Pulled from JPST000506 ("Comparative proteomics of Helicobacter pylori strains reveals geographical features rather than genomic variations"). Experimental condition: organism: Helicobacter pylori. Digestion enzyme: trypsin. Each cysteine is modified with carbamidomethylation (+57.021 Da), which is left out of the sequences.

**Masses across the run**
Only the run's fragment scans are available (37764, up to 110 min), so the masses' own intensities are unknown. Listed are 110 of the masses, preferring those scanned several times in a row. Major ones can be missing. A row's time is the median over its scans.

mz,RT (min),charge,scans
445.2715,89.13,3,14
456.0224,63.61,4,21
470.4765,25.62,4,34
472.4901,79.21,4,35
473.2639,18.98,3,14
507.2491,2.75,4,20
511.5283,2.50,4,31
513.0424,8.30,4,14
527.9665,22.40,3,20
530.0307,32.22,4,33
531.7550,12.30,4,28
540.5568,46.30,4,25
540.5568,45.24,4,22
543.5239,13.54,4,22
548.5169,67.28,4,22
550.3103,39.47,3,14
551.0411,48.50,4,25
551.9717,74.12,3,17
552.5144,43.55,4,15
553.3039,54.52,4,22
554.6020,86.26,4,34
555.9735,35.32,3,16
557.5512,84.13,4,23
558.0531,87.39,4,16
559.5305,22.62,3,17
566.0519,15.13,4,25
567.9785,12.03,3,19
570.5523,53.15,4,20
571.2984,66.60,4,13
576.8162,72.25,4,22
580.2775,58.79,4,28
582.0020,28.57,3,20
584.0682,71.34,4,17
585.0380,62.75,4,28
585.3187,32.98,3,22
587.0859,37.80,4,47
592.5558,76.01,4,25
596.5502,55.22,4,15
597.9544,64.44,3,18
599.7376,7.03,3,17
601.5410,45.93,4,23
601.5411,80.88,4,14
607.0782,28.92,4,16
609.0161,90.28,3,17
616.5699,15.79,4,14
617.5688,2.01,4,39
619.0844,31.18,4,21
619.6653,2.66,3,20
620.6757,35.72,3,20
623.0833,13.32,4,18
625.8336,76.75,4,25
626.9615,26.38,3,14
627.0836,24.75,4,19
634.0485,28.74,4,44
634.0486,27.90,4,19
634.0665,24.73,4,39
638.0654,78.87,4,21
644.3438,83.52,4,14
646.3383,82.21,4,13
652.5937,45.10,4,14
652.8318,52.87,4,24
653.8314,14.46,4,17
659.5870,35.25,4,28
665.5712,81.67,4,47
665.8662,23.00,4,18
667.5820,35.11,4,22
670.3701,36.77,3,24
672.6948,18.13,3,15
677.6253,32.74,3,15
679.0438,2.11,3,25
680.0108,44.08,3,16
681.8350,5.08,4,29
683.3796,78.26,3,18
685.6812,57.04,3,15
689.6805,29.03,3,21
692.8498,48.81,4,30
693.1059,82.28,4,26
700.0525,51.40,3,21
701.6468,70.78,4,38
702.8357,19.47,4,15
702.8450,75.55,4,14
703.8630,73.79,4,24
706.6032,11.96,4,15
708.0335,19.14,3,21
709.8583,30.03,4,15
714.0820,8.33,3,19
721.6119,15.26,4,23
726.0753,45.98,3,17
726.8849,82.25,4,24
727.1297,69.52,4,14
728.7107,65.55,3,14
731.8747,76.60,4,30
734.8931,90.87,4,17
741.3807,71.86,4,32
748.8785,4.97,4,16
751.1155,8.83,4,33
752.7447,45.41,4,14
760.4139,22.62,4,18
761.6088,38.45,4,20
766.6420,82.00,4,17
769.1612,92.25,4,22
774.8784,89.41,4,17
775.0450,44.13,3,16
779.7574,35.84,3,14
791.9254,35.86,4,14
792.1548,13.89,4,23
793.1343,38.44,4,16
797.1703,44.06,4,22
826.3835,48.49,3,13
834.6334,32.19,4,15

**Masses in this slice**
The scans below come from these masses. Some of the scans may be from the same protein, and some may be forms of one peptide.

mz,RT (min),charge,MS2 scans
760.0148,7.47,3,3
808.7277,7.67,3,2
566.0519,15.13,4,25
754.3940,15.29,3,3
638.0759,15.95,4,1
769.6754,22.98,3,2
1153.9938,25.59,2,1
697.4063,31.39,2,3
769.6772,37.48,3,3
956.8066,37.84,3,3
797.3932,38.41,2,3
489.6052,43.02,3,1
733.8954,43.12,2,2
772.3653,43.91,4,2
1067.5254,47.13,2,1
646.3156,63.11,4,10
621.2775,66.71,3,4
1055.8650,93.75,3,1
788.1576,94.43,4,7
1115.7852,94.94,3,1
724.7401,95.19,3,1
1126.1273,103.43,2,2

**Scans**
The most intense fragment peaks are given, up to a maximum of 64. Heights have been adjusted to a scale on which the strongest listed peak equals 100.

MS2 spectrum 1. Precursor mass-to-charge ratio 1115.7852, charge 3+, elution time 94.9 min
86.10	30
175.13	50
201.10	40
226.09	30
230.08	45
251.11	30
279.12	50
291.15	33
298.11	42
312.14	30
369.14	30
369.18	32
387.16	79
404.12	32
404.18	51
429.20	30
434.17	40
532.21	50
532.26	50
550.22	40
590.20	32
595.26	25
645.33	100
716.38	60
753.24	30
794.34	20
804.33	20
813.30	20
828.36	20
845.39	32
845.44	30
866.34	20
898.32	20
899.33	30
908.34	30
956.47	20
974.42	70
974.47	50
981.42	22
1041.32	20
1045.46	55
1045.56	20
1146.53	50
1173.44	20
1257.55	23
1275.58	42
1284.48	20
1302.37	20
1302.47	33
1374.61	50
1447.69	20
Fragment annotation: y(5) at 645.33 | y(3)-NH3 at 387.16 | y(6) at 716.38 | y(3) at 404.18 | b(5)-H2O at 532.21 | y(4) at 532.26 | y(10) at 1146.53 | y(11) at 1275.58 | b(5) at 550.22 | b(11) at 1302.47 | internal CNE at 404.12 | b(4)-H2O at 369.14 | b(8) at 899.33 | y(11)-H2O at 1257.55
Shortlist: {"EADAYYDACNELYDMFVETAEEAIQNDR": 0.90}

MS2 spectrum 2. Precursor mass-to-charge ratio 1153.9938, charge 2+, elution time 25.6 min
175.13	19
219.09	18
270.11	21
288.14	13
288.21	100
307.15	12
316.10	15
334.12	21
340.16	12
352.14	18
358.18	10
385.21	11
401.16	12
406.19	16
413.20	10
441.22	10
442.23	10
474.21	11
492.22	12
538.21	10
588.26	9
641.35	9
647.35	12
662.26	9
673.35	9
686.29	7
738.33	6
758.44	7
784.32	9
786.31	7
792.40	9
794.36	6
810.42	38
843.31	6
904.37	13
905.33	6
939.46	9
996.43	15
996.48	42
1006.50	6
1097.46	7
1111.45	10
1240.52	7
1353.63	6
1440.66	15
Fragment annotation: y(8) at 996.48 | y(6) at 810.42 | b(3)-H2O at 334.12 | internal EYL at 406.19 | y(12) at 1440.66 | y(5) at 647.35 | y(7) at 939.46 | y(6)-H2O at 792.40 | y(11) at 1353.63
Shortlist: {"GFM(+15.99)ADVTESLEDGEYLMDIR": 0.90}

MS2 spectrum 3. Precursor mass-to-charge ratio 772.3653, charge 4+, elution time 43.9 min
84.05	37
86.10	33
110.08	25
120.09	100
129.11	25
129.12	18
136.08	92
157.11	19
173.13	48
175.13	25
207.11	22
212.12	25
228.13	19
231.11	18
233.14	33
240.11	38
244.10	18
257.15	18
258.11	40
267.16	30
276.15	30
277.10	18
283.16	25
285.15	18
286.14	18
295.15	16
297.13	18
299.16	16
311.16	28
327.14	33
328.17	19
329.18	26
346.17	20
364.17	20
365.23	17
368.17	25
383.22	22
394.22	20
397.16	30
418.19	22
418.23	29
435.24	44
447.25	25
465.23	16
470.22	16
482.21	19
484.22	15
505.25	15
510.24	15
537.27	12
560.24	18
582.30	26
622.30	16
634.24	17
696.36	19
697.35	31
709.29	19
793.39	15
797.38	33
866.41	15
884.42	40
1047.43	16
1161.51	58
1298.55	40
Fragment annotation: y(9) at 1161.51 | y(3) at 435.24 | y(7) at 884.42 | y(6) at 797.38 | b(7)-H2O at 697.35 | b(4)-NH3 at 397.16 | y(4) at 582.30 | b(3) at 286.14 | y(7)-H2O at 866.41
Shortlist: {"GVEQSLTVGAYFFQNFHNYSTNFPYR": 0.60, "anything else": 0.40}

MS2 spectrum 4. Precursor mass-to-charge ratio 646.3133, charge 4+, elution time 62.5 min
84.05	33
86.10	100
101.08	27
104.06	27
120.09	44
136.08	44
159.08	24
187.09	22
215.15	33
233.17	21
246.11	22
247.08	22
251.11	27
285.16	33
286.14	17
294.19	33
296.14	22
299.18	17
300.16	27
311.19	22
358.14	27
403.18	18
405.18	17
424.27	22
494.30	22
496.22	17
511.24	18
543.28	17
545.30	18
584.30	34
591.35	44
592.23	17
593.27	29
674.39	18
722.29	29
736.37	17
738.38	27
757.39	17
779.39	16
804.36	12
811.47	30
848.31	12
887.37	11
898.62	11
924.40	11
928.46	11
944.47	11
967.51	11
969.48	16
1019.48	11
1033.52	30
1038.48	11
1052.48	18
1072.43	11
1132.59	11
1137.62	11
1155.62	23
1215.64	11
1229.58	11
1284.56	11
Fragment annotation: y(5) at 591.35 | b(6) at 584.30 | y(9) at 1033.52 | b(3) at 300.16 | y(6) at 738.38 | y(11)-CH4SO at 1155.62 | y(4) at 494.30 | y(6)-CH4SO at 674.39 | y(10) at 1132.59
Shortlist: {"DALNGIMDYLQESVGTHM(+15.99)PSIFK": 0.90}

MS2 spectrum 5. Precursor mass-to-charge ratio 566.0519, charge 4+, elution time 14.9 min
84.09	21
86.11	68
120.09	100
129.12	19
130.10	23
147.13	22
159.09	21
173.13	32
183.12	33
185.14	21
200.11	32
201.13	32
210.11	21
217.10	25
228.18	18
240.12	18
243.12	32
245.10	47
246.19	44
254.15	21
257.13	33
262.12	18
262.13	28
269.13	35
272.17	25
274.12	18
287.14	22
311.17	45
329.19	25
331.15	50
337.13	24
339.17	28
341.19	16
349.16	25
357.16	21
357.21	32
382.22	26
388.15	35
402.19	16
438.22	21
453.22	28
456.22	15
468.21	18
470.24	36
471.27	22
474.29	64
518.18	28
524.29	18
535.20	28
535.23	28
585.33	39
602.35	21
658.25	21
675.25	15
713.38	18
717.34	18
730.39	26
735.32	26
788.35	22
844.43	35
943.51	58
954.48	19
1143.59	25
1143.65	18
Fragment annotation: y(4) at 474.29 | y(8) at 943.51 | b(3)-H2O at 331.15 | y(5)-NH3 at 585.33 | y(3)-H2O at 357.21 | b(5)-NH3 at 518.18 | b(7) at 735.32 | b(3) at 349.16 | b(8)-H2O at 788.35 | y(5) at 602.35 | b(2) at 262.12 | y(6)-NH3 at 713.38 | y(10) at 1143.65
Shortlist: {"FNSADISALAQSLVNQQVEVK": 0.90}

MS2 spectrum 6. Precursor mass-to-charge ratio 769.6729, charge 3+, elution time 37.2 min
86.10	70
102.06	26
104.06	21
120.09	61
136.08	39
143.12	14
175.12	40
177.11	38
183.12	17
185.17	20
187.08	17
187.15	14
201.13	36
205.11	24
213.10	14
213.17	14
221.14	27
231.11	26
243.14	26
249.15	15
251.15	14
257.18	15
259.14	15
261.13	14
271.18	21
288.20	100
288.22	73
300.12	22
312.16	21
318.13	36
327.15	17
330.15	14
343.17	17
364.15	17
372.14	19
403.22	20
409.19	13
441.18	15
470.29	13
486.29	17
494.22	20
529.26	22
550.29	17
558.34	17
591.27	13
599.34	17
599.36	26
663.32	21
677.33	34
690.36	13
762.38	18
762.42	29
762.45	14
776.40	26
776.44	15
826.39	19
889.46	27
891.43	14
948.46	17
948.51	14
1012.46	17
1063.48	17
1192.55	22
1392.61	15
Fragment annotation: y(2) at 288.20 | b(3)-H2O at 318.13 | y(6)-CH4SO at 762.42 | y(10)-CH4SO at 1192.55 | y(3) at 403.22 | y(8) at 1012.46
Shortlist: {"GFMADVTESLEDGEYLM(+15.99)DIR": 0.55, "anything else": 0.45}

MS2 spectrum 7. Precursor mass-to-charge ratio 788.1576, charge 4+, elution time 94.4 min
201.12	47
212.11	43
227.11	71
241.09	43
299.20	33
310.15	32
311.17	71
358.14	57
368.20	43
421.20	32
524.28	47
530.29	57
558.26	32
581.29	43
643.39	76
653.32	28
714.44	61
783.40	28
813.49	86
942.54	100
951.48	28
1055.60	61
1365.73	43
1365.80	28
Fragment annotation: y(8) at 942.54 | y(7) at 813.49 | y(5) at 643.39 | y(9) at 1055.60 | internal PEM at 358.14 | y(4) at 530.29 | internal VT at 201.12 | b(5)-H2O at 581.29 | internal PEMVT at 558.26 | b(6)-NH3 at 653.32 | b(8)-H2O at 951.48 | y(12) at 1365.80
Shortlist: {"EQLLDAIWEEPEMVTPNVIEVAINQIR": 0.60, "anything else": 0.40}

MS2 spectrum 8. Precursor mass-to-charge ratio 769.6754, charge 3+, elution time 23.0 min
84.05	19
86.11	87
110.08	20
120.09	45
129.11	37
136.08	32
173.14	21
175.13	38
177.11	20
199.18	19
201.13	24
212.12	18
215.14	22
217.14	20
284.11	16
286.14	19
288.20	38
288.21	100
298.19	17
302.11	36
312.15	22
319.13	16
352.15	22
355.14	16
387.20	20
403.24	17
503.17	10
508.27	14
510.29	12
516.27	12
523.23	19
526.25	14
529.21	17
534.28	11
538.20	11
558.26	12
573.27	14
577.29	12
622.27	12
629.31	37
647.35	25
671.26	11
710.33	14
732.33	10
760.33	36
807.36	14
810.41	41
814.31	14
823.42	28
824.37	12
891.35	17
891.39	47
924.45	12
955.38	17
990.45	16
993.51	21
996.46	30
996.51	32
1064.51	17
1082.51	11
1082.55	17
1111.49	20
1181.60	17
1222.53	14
Fragment annotation: y(6) at 810.41 | y(5) at 647.35 | y(9) at 1111.49 | y(10)-H2O at 1222.53 | y(4)-H2O at 516.27 | y(4) at 534.28 | b(5) at 538.20
Shortlist: {"GFM(+15.99)ADVTESLEDGEYLMDIR": 0.90}

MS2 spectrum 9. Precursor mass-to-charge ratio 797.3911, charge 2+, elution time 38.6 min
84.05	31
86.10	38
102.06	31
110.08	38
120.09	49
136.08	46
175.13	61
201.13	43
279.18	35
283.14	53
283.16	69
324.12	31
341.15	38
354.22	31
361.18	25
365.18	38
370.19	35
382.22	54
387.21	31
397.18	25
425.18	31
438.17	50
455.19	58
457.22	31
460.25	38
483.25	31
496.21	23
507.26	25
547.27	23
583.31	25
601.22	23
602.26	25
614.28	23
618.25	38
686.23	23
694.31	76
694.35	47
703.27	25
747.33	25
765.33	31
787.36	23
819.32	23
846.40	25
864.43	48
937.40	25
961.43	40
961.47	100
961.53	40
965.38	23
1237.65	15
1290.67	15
Fragment annotation: y(5) at 694.31 | y(7) at 864.43 | b(5) at 602.26 | y(7)-H2O at 846.40 | b(7) at 787.36
Shortlist: {"(+42.01)-MVSQNKGLNEFER": 0.50, "anything else": 0.50}

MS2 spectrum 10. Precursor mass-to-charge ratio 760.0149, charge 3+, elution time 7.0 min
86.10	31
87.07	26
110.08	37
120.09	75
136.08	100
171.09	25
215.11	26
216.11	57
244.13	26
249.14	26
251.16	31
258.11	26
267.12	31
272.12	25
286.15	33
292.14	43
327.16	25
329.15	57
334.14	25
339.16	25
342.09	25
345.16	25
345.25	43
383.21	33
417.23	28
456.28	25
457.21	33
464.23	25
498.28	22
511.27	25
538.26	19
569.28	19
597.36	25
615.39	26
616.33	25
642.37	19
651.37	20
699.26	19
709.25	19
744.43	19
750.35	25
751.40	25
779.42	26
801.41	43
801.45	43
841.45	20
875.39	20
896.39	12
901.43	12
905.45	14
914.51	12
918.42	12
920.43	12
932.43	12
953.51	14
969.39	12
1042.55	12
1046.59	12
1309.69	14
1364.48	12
Fragment annotation: no assignments
Shortlist: no reliable match

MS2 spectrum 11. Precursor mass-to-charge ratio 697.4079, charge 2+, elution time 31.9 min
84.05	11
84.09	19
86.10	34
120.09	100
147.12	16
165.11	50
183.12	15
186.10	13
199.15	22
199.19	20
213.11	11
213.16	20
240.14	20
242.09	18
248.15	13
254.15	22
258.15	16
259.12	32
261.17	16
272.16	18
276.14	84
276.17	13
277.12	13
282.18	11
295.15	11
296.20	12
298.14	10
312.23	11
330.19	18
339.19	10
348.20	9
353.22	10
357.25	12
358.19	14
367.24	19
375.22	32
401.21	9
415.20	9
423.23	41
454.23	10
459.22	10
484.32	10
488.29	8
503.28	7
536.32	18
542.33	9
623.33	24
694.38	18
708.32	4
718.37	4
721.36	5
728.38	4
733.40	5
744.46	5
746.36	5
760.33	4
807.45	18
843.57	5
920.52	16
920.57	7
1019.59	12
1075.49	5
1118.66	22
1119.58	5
Fragment annotation: b(2) at 276.14 | y(3) at 423.23 | y(5) at 623.33 | b(10) at 1118.66 | y(4) at 536.32 | y(6) at 694.38 | y(7) at 807.45
Shortlist: {"FQVVLIASLFEK": 0.99}

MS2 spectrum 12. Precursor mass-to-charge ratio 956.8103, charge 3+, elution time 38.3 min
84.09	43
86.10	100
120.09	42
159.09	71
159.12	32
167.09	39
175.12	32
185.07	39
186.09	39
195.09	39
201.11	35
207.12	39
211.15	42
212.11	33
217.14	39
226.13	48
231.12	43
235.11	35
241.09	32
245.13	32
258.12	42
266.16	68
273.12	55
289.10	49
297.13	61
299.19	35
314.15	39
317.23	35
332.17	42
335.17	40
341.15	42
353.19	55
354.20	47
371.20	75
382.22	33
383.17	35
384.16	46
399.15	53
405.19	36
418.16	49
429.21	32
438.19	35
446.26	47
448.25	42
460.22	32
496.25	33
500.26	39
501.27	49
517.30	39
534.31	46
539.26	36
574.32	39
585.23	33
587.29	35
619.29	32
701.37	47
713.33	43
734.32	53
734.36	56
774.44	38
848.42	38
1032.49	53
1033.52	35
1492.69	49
Fragment annotation: y(7) at 734.36 | y(4) at 446.26 | y(5) at 517.30 | y(6) at 574.32
Shortlist: {"LPSVSFSVISMDLPFSQGQICGAEGIK with an M+1 precursor": 0.40, "LPSVSFSVISMDLPFSQ(+0.98)GQICGAEGIK": 0.05, "LPSVSFSVISMDLPFSQGQ(+0.98)ICGAEGIK": 0.05, "anything else": 0.50}

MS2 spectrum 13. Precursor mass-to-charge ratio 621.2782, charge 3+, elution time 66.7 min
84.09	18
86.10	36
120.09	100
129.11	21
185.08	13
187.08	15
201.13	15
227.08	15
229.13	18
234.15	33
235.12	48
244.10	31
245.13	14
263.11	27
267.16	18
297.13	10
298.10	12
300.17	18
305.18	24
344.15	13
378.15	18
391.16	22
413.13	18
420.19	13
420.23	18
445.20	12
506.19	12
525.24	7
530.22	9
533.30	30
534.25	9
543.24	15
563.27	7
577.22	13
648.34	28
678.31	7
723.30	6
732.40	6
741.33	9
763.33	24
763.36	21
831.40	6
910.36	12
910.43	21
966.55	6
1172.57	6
Fragment annotation: y(5) at 533.30 | y(3) at 305.18 | b(3) at 391.16 | y(8) at 910.43 | y(7) at 763.36 | b(5) at 577.22 | b(4) at 506.19
Shortlist: {"DFQDALDFFDDLDASK": 0.90}

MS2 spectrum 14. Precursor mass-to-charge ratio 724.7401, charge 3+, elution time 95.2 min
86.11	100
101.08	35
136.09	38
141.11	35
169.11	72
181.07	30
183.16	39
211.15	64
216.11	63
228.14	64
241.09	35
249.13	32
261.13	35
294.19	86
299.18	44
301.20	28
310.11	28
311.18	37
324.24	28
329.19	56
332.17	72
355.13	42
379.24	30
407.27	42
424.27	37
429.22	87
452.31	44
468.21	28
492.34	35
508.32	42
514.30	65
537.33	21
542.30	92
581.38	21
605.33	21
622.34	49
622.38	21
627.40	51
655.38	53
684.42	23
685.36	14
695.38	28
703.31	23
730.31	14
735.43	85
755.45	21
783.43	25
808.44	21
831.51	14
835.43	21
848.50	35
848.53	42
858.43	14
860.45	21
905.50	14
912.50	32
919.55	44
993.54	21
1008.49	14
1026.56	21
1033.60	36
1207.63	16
Fragment annotation: b(5) at 542.30 | b(4) at 429.22 | y(2) at 294.19 | y(6) at 735.43 | b(3) at 332.17 | b(6) at 655.38 | a(6) at 627.40 | y(8) at 919.55 | y(3) at 407.27 | y(4) at 508.32 | y(7) at 848.53 | y(9) at 1033.60 | b(8) at 912.50 | internal PLLQEN at 695.38 | b(7) at 783.43 | y(5)-NH3 at 605.33 | a(7) at 755.45 | y(17)-H2O^2+ at 993.54 | y(7)-NH3 at 831.51
Shortlist: {"PAYPLLQENLNALLNTLFK": 0.99}

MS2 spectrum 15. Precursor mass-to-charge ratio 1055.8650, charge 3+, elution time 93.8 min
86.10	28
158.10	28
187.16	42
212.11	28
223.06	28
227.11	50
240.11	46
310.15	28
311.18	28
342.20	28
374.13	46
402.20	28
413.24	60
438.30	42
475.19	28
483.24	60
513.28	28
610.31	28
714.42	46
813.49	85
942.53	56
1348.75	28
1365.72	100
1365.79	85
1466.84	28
Fragment annotation: y(12) at 1365.79 | y(7) at 813.49 | internal LLDA at 413.24 | y(8) at 942.53 | y(6) at 714.42 | internal LLD at 342.20 | y(4)-NH3 at 513.28 | y(12)-NH3 at 1348.75
Shortlist: {"EQLLDAIWEEPEM(+15.99)VTPNVIEVAINQIR": 0.60, "anything else": 0.40}

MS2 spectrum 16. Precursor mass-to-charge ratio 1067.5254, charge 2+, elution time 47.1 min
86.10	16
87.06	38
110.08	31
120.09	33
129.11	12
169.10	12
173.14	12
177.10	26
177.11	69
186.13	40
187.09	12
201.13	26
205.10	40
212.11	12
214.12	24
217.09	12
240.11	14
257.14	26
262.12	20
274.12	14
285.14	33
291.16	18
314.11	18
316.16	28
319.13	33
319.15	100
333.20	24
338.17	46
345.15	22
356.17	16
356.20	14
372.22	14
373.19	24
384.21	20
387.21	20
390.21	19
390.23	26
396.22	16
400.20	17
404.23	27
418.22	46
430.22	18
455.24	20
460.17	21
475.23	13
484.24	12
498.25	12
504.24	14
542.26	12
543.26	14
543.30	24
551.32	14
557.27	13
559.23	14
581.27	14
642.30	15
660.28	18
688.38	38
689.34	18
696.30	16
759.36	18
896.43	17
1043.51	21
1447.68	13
Fragment annotation: no assignments
Shortlist: unidentified

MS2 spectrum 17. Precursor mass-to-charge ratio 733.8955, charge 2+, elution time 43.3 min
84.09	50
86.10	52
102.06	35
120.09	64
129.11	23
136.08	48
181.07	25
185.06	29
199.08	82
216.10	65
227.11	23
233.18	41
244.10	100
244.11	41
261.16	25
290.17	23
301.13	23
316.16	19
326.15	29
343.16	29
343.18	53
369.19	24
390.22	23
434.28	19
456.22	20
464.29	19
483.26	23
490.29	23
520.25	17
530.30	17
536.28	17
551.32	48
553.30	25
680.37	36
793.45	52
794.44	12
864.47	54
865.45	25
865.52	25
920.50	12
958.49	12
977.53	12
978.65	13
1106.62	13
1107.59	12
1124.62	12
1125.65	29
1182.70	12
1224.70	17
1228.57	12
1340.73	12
Fragment annotation: b(2) at 244.10 | y(8) at 864.47 | y(7) at 793.45 | y(5) at 551.32 | y(6) at 680.37 | b(3) at 343.16 | y(4) at 464.29 | y(10)-H2O at 1106.62 | y(10)-NH3 at 1107.59 | y(10) at 1124.62
Shortlist: {"NEVFLALESLGFK": 0.99}

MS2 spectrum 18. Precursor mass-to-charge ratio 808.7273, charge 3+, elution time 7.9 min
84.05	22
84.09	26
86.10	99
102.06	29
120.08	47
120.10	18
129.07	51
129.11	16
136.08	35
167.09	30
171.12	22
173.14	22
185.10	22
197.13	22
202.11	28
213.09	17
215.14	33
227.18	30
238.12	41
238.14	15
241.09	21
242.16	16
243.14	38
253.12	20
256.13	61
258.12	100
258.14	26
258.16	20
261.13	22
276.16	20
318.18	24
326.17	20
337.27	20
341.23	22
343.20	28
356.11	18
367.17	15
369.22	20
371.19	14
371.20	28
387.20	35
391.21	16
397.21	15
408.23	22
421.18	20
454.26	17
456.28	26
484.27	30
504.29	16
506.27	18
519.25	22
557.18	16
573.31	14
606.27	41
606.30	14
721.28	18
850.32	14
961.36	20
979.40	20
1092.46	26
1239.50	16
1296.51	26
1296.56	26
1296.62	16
Fragment annotation: y(5) at 606.27 | b(5) at 484.27 | y(2)-H2O at 258.14 | y(11) at 1296.56 | y(9) at 1092.46 | y(4) at 519.25 | y(8)-H2O at 961.36 | y(8) at 979.40 | b(4) at 371.19 | y(7) at 850.32
Shortlist: {"GAEILIYPSAIGFLEEDSNEEK": 0.90}

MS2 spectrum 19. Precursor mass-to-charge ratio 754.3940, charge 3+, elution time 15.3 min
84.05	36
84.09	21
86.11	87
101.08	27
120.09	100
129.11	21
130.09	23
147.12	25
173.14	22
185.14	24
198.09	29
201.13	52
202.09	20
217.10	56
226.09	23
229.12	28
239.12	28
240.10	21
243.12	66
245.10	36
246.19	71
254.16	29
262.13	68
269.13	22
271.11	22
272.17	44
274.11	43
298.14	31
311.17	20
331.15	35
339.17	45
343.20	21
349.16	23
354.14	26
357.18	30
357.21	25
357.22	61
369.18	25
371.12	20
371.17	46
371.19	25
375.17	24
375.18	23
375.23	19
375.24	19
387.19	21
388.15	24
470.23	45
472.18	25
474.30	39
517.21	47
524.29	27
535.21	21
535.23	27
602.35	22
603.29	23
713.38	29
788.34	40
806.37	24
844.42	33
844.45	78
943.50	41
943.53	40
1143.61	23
The same neutral mass as scan 5, in a different charge state and at about the same time. The peaks in common include scan 5's b(3), y(4), y(5) and y(8).
Fragment annotation: y(7) at 844.45 | y(2) at 246.19 | y(3)-H2O at 357.22 | b(5)-H2O at 517.21 | b(8)-H2O at 788.34 | y(8) at 943.53 | y(4) at 474.30 | b(2)-NH3 at 245.10 | b(3)-H2O at 331.15 | y(6)-NH3 at 713.38 | b(8) at 806.37 | b(3) at 349.16 | y(5) at 602.35 | b(5) at 535.21 | y(3) at 375.23
Shortlist: {"FNSADISALAQSLVNQQVEVK": 0.90}

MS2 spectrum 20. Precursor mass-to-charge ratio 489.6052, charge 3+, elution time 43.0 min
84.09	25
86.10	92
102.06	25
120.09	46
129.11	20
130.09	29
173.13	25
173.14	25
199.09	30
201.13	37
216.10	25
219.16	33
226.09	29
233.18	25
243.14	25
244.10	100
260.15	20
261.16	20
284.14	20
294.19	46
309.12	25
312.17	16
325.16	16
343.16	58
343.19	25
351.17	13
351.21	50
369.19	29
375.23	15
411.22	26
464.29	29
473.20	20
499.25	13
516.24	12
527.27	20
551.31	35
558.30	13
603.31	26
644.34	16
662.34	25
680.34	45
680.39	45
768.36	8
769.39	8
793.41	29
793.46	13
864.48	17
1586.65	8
Same neutral mass as scan 17, at another charge and at about the same time. Recurring here: scan 17's b(3), y(4), y(5), y(7) and y(8).
Fragment annotation: b(3) at 343.16 | y(5) at 551.31 | y(4) at 464.29 | b(5) at 603.31 | a(2) at 216.10 | y(6)-H2O at 662.34 | b(4)-NH3 at 473.20 | y(8) at 864.48 | b(3)-H2O at 325.16 | y(7) at 793.46
Shortlist: {"NEVFLALESLGFK": 0.90}

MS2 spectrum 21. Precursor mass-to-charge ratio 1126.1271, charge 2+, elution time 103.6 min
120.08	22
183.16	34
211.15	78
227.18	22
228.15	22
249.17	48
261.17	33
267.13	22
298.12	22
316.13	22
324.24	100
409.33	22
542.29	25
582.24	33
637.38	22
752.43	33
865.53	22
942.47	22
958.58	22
Fragment annotation: b(6) at 752.43 | immonium F at 120.08 | b(7) at 865.53
Shortlist: {"TYFVLKLQSKGMIFYATIK": 0.30, "anything else": 0.70}

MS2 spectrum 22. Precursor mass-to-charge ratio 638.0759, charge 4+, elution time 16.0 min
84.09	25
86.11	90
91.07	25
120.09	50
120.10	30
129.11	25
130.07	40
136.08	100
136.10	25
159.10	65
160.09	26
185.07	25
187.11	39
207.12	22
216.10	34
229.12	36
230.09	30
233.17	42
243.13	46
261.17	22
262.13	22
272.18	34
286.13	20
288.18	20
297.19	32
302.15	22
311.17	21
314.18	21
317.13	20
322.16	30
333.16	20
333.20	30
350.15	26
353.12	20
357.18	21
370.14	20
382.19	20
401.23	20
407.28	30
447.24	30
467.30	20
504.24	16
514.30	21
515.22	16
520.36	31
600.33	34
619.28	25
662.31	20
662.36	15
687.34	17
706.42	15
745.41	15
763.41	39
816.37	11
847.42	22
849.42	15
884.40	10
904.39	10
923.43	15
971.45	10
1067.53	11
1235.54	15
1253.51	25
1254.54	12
Fragment annotation: b(7) at 763.41 | b(6) at 600.33 | y(4) at 520.36 | y(5) at 706.42 | b(8) at 923.43 | b(11)-H2O at 1235.54
Shortlist: {"KGVIDSYCQSDVLNTYWLFLK": 0.90}

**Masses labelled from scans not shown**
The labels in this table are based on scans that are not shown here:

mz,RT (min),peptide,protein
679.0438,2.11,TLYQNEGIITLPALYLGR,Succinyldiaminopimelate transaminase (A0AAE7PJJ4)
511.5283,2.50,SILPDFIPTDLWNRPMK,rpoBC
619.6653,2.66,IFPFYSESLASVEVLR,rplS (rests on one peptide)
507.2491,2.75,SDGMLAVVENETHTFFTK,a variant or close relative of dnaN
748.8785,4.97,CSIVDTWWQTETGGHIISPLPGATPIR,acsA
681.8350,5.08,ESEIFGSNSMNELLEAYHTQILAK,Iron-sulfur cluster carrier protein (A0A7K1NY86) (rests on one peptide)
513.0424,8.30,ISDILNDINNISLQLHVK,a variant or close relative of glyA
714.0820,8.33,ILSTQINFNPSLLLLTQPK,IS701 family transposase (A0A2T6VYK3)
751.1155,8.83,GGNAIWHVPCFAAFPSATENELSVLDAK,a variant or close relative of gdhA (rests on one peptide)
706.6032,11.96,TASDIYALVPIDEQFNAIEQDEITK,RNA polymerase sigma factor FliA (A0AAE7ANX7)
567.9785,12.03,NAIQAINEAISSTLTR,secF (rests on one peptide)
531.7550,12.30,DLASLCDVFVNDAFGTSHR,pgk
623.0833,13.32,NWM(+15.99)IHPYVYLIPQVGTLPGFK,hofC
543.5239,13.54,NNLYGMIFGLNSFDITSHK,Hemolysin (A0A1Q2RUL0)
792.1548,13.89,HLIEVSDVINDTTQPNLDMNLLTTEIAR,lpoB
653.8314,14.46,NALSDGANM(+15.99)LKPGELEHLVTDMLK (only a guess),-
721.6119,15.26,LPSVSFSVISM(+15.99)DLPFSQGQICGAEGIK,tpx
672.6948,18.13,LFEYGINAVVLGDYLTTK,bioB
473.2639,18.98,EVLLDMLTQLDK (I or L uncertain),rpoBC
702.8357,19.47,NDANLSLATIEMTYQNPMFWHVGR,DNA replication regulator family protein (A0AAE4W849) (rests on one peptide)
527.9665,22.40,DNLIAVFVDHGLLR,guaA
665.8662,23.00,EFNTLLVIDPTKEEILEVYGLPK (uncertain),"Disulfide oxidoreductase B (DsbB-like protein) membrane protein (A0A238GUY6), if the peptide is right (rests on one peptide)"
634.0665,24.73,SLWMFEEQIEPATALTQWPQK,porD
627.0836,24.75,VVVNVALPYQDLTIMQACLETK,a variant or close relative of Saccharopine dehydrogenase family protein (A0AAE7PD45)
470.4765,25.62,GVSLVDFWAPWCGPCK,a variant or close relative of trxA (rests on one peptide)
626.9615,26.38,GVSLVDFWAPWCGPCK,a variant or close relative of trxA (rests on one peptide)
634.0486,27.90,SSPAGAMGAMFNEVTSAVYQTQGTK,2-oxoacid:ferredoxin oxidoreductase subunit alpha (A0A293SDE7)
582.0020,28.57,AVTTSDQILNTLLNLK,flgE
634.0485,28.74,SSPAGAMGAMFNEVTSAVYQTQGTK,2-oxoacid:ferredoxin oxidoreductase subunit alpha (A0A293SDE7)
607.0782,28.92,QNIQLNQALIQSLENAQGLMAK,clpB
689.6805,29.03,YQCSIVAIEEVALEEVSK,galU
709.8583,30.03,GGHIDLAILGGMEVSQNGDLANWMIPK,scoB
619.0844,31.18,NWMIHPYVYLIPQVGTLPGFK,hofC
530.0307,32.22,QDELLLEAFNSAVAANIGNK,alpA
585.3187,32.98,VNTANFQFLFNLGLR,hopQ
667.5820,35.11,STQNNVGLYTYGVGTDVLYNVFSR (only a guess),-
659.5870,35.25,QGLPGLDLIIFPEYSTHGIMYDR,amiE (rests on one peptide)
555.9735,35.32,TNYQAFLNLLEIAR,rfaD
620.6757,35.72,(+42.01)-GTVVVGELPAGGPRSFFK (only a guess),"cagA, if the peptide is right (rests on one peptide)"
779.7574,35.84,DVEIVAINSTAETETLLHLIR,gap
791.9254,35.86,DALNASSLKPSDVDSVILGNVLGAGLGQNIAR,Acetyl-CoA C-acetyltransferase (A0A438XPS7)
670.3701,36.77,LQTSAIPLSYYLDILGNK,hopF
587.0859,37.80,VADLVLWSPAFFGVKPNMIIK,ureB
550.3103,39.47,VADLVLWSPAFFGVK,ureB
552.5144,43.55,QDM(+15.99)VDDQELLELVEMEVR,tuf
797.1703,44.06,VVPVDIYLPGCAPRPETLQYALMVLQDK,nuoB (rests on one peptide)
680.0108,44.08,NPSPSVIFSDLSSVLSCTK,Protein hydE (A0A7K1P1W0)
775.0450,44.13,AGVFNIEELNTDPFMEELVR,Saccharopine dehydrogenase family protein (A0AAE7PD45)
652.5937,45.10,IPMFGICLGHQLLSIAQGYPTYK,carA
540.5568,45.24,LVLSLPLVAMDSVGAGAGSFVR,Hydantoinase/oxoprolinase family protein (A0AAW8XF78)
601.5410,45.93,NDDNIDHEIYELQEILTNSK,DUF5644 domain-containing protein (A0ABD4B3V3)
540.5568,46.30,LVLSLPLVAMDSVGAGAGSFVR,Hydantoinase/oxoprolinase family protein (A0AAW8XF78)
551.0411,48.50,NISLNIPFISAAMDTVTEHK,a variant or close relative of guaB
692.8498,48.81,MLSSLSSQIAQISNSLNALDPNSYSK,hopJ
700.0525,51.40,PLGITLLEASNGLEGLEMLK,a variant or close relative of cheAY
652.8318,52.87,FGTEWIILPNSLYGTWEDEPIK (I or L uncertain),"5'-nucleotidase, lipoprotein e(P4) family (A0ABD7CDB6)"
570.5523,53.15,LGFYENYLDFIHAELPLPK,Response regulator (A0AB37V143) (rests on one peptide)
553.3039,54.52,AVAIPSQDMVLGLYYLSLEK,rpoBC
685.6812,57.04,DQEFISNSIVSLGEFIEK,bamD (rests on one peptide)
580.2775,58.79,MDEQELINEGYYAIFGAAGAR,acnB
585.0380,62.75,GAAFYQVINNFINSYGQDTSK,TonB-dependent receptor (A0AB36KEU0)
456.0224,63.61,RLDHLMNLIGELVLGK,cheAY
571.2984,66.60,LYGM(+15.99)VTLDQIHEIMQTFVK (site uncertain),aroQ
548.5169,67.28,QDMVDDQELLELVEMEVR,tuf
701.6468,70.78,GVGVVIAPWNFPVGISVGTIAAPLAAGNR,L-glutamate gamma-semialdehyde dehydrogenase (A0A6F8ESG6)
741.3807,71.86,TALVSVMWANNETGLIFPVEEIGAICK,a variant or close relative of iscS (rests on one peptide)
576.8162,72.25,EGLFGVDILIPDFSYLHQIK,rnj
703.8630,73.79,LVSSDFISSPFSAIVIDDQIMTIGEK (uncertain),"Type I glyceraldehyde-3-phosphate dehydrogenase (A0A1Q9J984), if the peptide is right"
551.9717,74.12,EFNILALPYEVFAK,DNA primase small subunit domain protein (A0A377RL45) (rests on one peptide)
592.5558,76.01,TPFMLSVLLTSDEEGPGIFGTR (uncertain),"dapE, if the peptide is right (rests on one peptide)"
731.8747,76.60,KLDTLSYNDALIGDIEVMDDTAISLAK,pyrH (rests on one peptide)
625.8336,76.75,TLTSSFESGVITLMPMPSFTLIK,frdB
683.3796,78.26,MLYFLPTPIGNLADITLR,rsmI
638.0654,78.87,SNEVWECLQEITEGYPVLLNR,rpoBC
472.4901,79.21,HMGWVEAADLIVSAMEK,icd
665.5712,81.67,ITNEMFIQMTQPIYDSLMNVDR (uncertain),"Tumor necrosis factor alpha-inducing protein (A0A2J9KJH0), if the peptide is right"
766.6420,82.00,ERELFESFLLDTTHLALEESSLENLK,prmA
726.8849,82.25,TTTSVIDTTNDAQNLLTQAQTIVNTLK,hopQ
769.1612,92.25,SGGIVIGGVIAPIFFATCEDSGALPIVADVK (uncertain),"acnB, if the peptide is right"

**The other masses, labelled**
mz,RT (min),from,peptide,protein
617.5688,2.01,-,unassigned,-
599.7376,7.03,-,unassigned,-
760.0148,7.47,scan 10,unassigned,-
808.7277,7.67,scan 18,GAEILIYPSAIGFLEEDSNEEK,N-carbamoylputrescine amidase (A0A0L0PBC8)
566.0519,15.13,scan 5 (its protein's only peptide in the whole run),FNSADISALAQSLVNQQVEVK,DUF1523 family protein (A0A7K1NZP6) (rests on one peptide)
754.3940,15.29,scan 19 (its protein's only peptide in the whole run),FNSADISALAQSLVNQQVEVK,DUF1523 family protein (A0A7K1NZP6) (rests on one peptide)
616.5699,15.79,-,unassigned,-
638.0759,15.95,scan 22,KGVIDSYCQSDVLNTYWLFLK,3'-5' exonuclease (A0AAC8SBB1)
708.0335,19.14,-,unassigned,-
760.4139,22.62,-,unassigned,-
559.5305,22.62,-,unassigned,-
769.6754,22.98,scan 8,GFM(+15.99)ADVTESLEDGEYLMDIR,Chemotaxis protein CheY (A0A1A9HAR0)
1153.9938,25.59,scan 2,GFM(+15.99)ADVTESLEDGEYLMDIR,Chemotaxis protein CheY (A0A1A9HAR0)
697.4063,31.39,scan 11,FQVVLIASLFEK,a variant or close relative of N-carbamoylputrescine amidase (A0A0L0PBC8)
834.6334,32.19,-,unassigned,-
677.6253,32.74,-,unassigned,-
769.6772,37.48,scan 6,GFMADVTESLEDGEYLM(+15.99)DIR (uncertain),"Chemotaxis protein CheY (A0A1A9HAR0), if the peptide is right"
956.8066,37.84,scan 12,LPSVSFSVISMDLPFSQGQICGAEGIK with an M+1 precursor (only a guess),"tpx, if the peptide is right"
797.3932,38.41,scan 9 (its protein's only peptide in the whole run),(+42.01)-MVSQNKGLNEFER (only a guess),"Uncharacterized protein (A0A3G1LXK3), if the peptide is right (rests on one peptide)"
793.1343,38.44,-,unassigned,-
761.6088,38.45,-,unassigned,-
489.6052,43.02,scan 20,NEVFLALESLGFK,ruvA
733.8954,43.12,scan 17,NEVFLALESLGFK,ruvA
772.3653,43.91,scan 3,GVEQSLTVGAYFFQNFHNYSTNFPYR (uncertain),"Outer membrane protein (A0AAW9K8Y3), if the peptide is right"
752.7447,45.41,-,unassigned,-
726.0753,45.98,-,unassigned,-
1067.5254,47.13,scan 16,unassigned,-
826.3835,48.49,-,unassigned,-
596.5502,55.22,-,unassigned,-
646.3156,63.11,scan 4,DALNGIMDYLQESVGTHM(+15.99)PSIFK,Methyl-accepting chemotaxis protein (A0AB37UXN8)
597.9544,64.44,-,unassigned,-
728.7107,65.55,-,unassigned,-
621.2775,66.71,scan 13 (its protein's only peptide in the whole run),DFQDALDFFDDLDASK,a variant or close relative of DUF262 domain-containing protein (A0A6F8ESV2) (rests on one peptide)
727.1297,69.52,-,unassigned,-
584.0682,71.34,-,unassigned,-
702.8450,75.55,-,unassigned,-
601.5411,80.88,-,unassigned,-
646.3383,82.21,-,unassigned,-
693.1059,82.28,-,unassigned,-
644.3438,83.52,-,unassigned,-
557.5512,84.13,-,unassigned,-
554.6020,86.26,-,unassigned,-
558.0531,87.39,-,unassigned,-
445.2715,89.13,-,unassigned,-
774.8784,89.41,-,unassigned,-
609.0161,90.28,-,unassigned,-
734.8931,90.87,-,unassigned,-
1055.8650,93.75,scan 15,EQLLDAIWEEPEM(+15.99)VTPNVIEVAINQIR (uncertain),"Chemotaxis protein CheY (A0A1A9HAR0), if the peptide is right"
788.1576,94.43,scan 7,EQLLDAIWEEPEMVTPNVIEVAINQIR (uncertain),"Chemotaxis protein CheY (A0A1A9HAR0), if the peptide is right"
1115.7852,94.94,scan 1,EADAYYDACNELYDMFVETAEEAIQNDR,ygiC
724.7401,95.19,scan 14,PAYPLLQENLNALLNTLFK,Polyprenyl synthetase family protein (A0AAE7ATG2)
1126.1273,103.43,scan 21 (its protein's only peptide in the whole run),TYFVLKLQSKGMIFYATIK (only a guess),"ComEC family DNA internalization-related competence protein (A0ABD7CDJ6), if the peptide is right (rests on one peptide)"

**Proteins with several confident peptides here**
- Scans 11 and 18: 2 peptides of N-carbamoylputrescine amidase (C2842_03870, A0A0L0PBC8) or of its close relatives.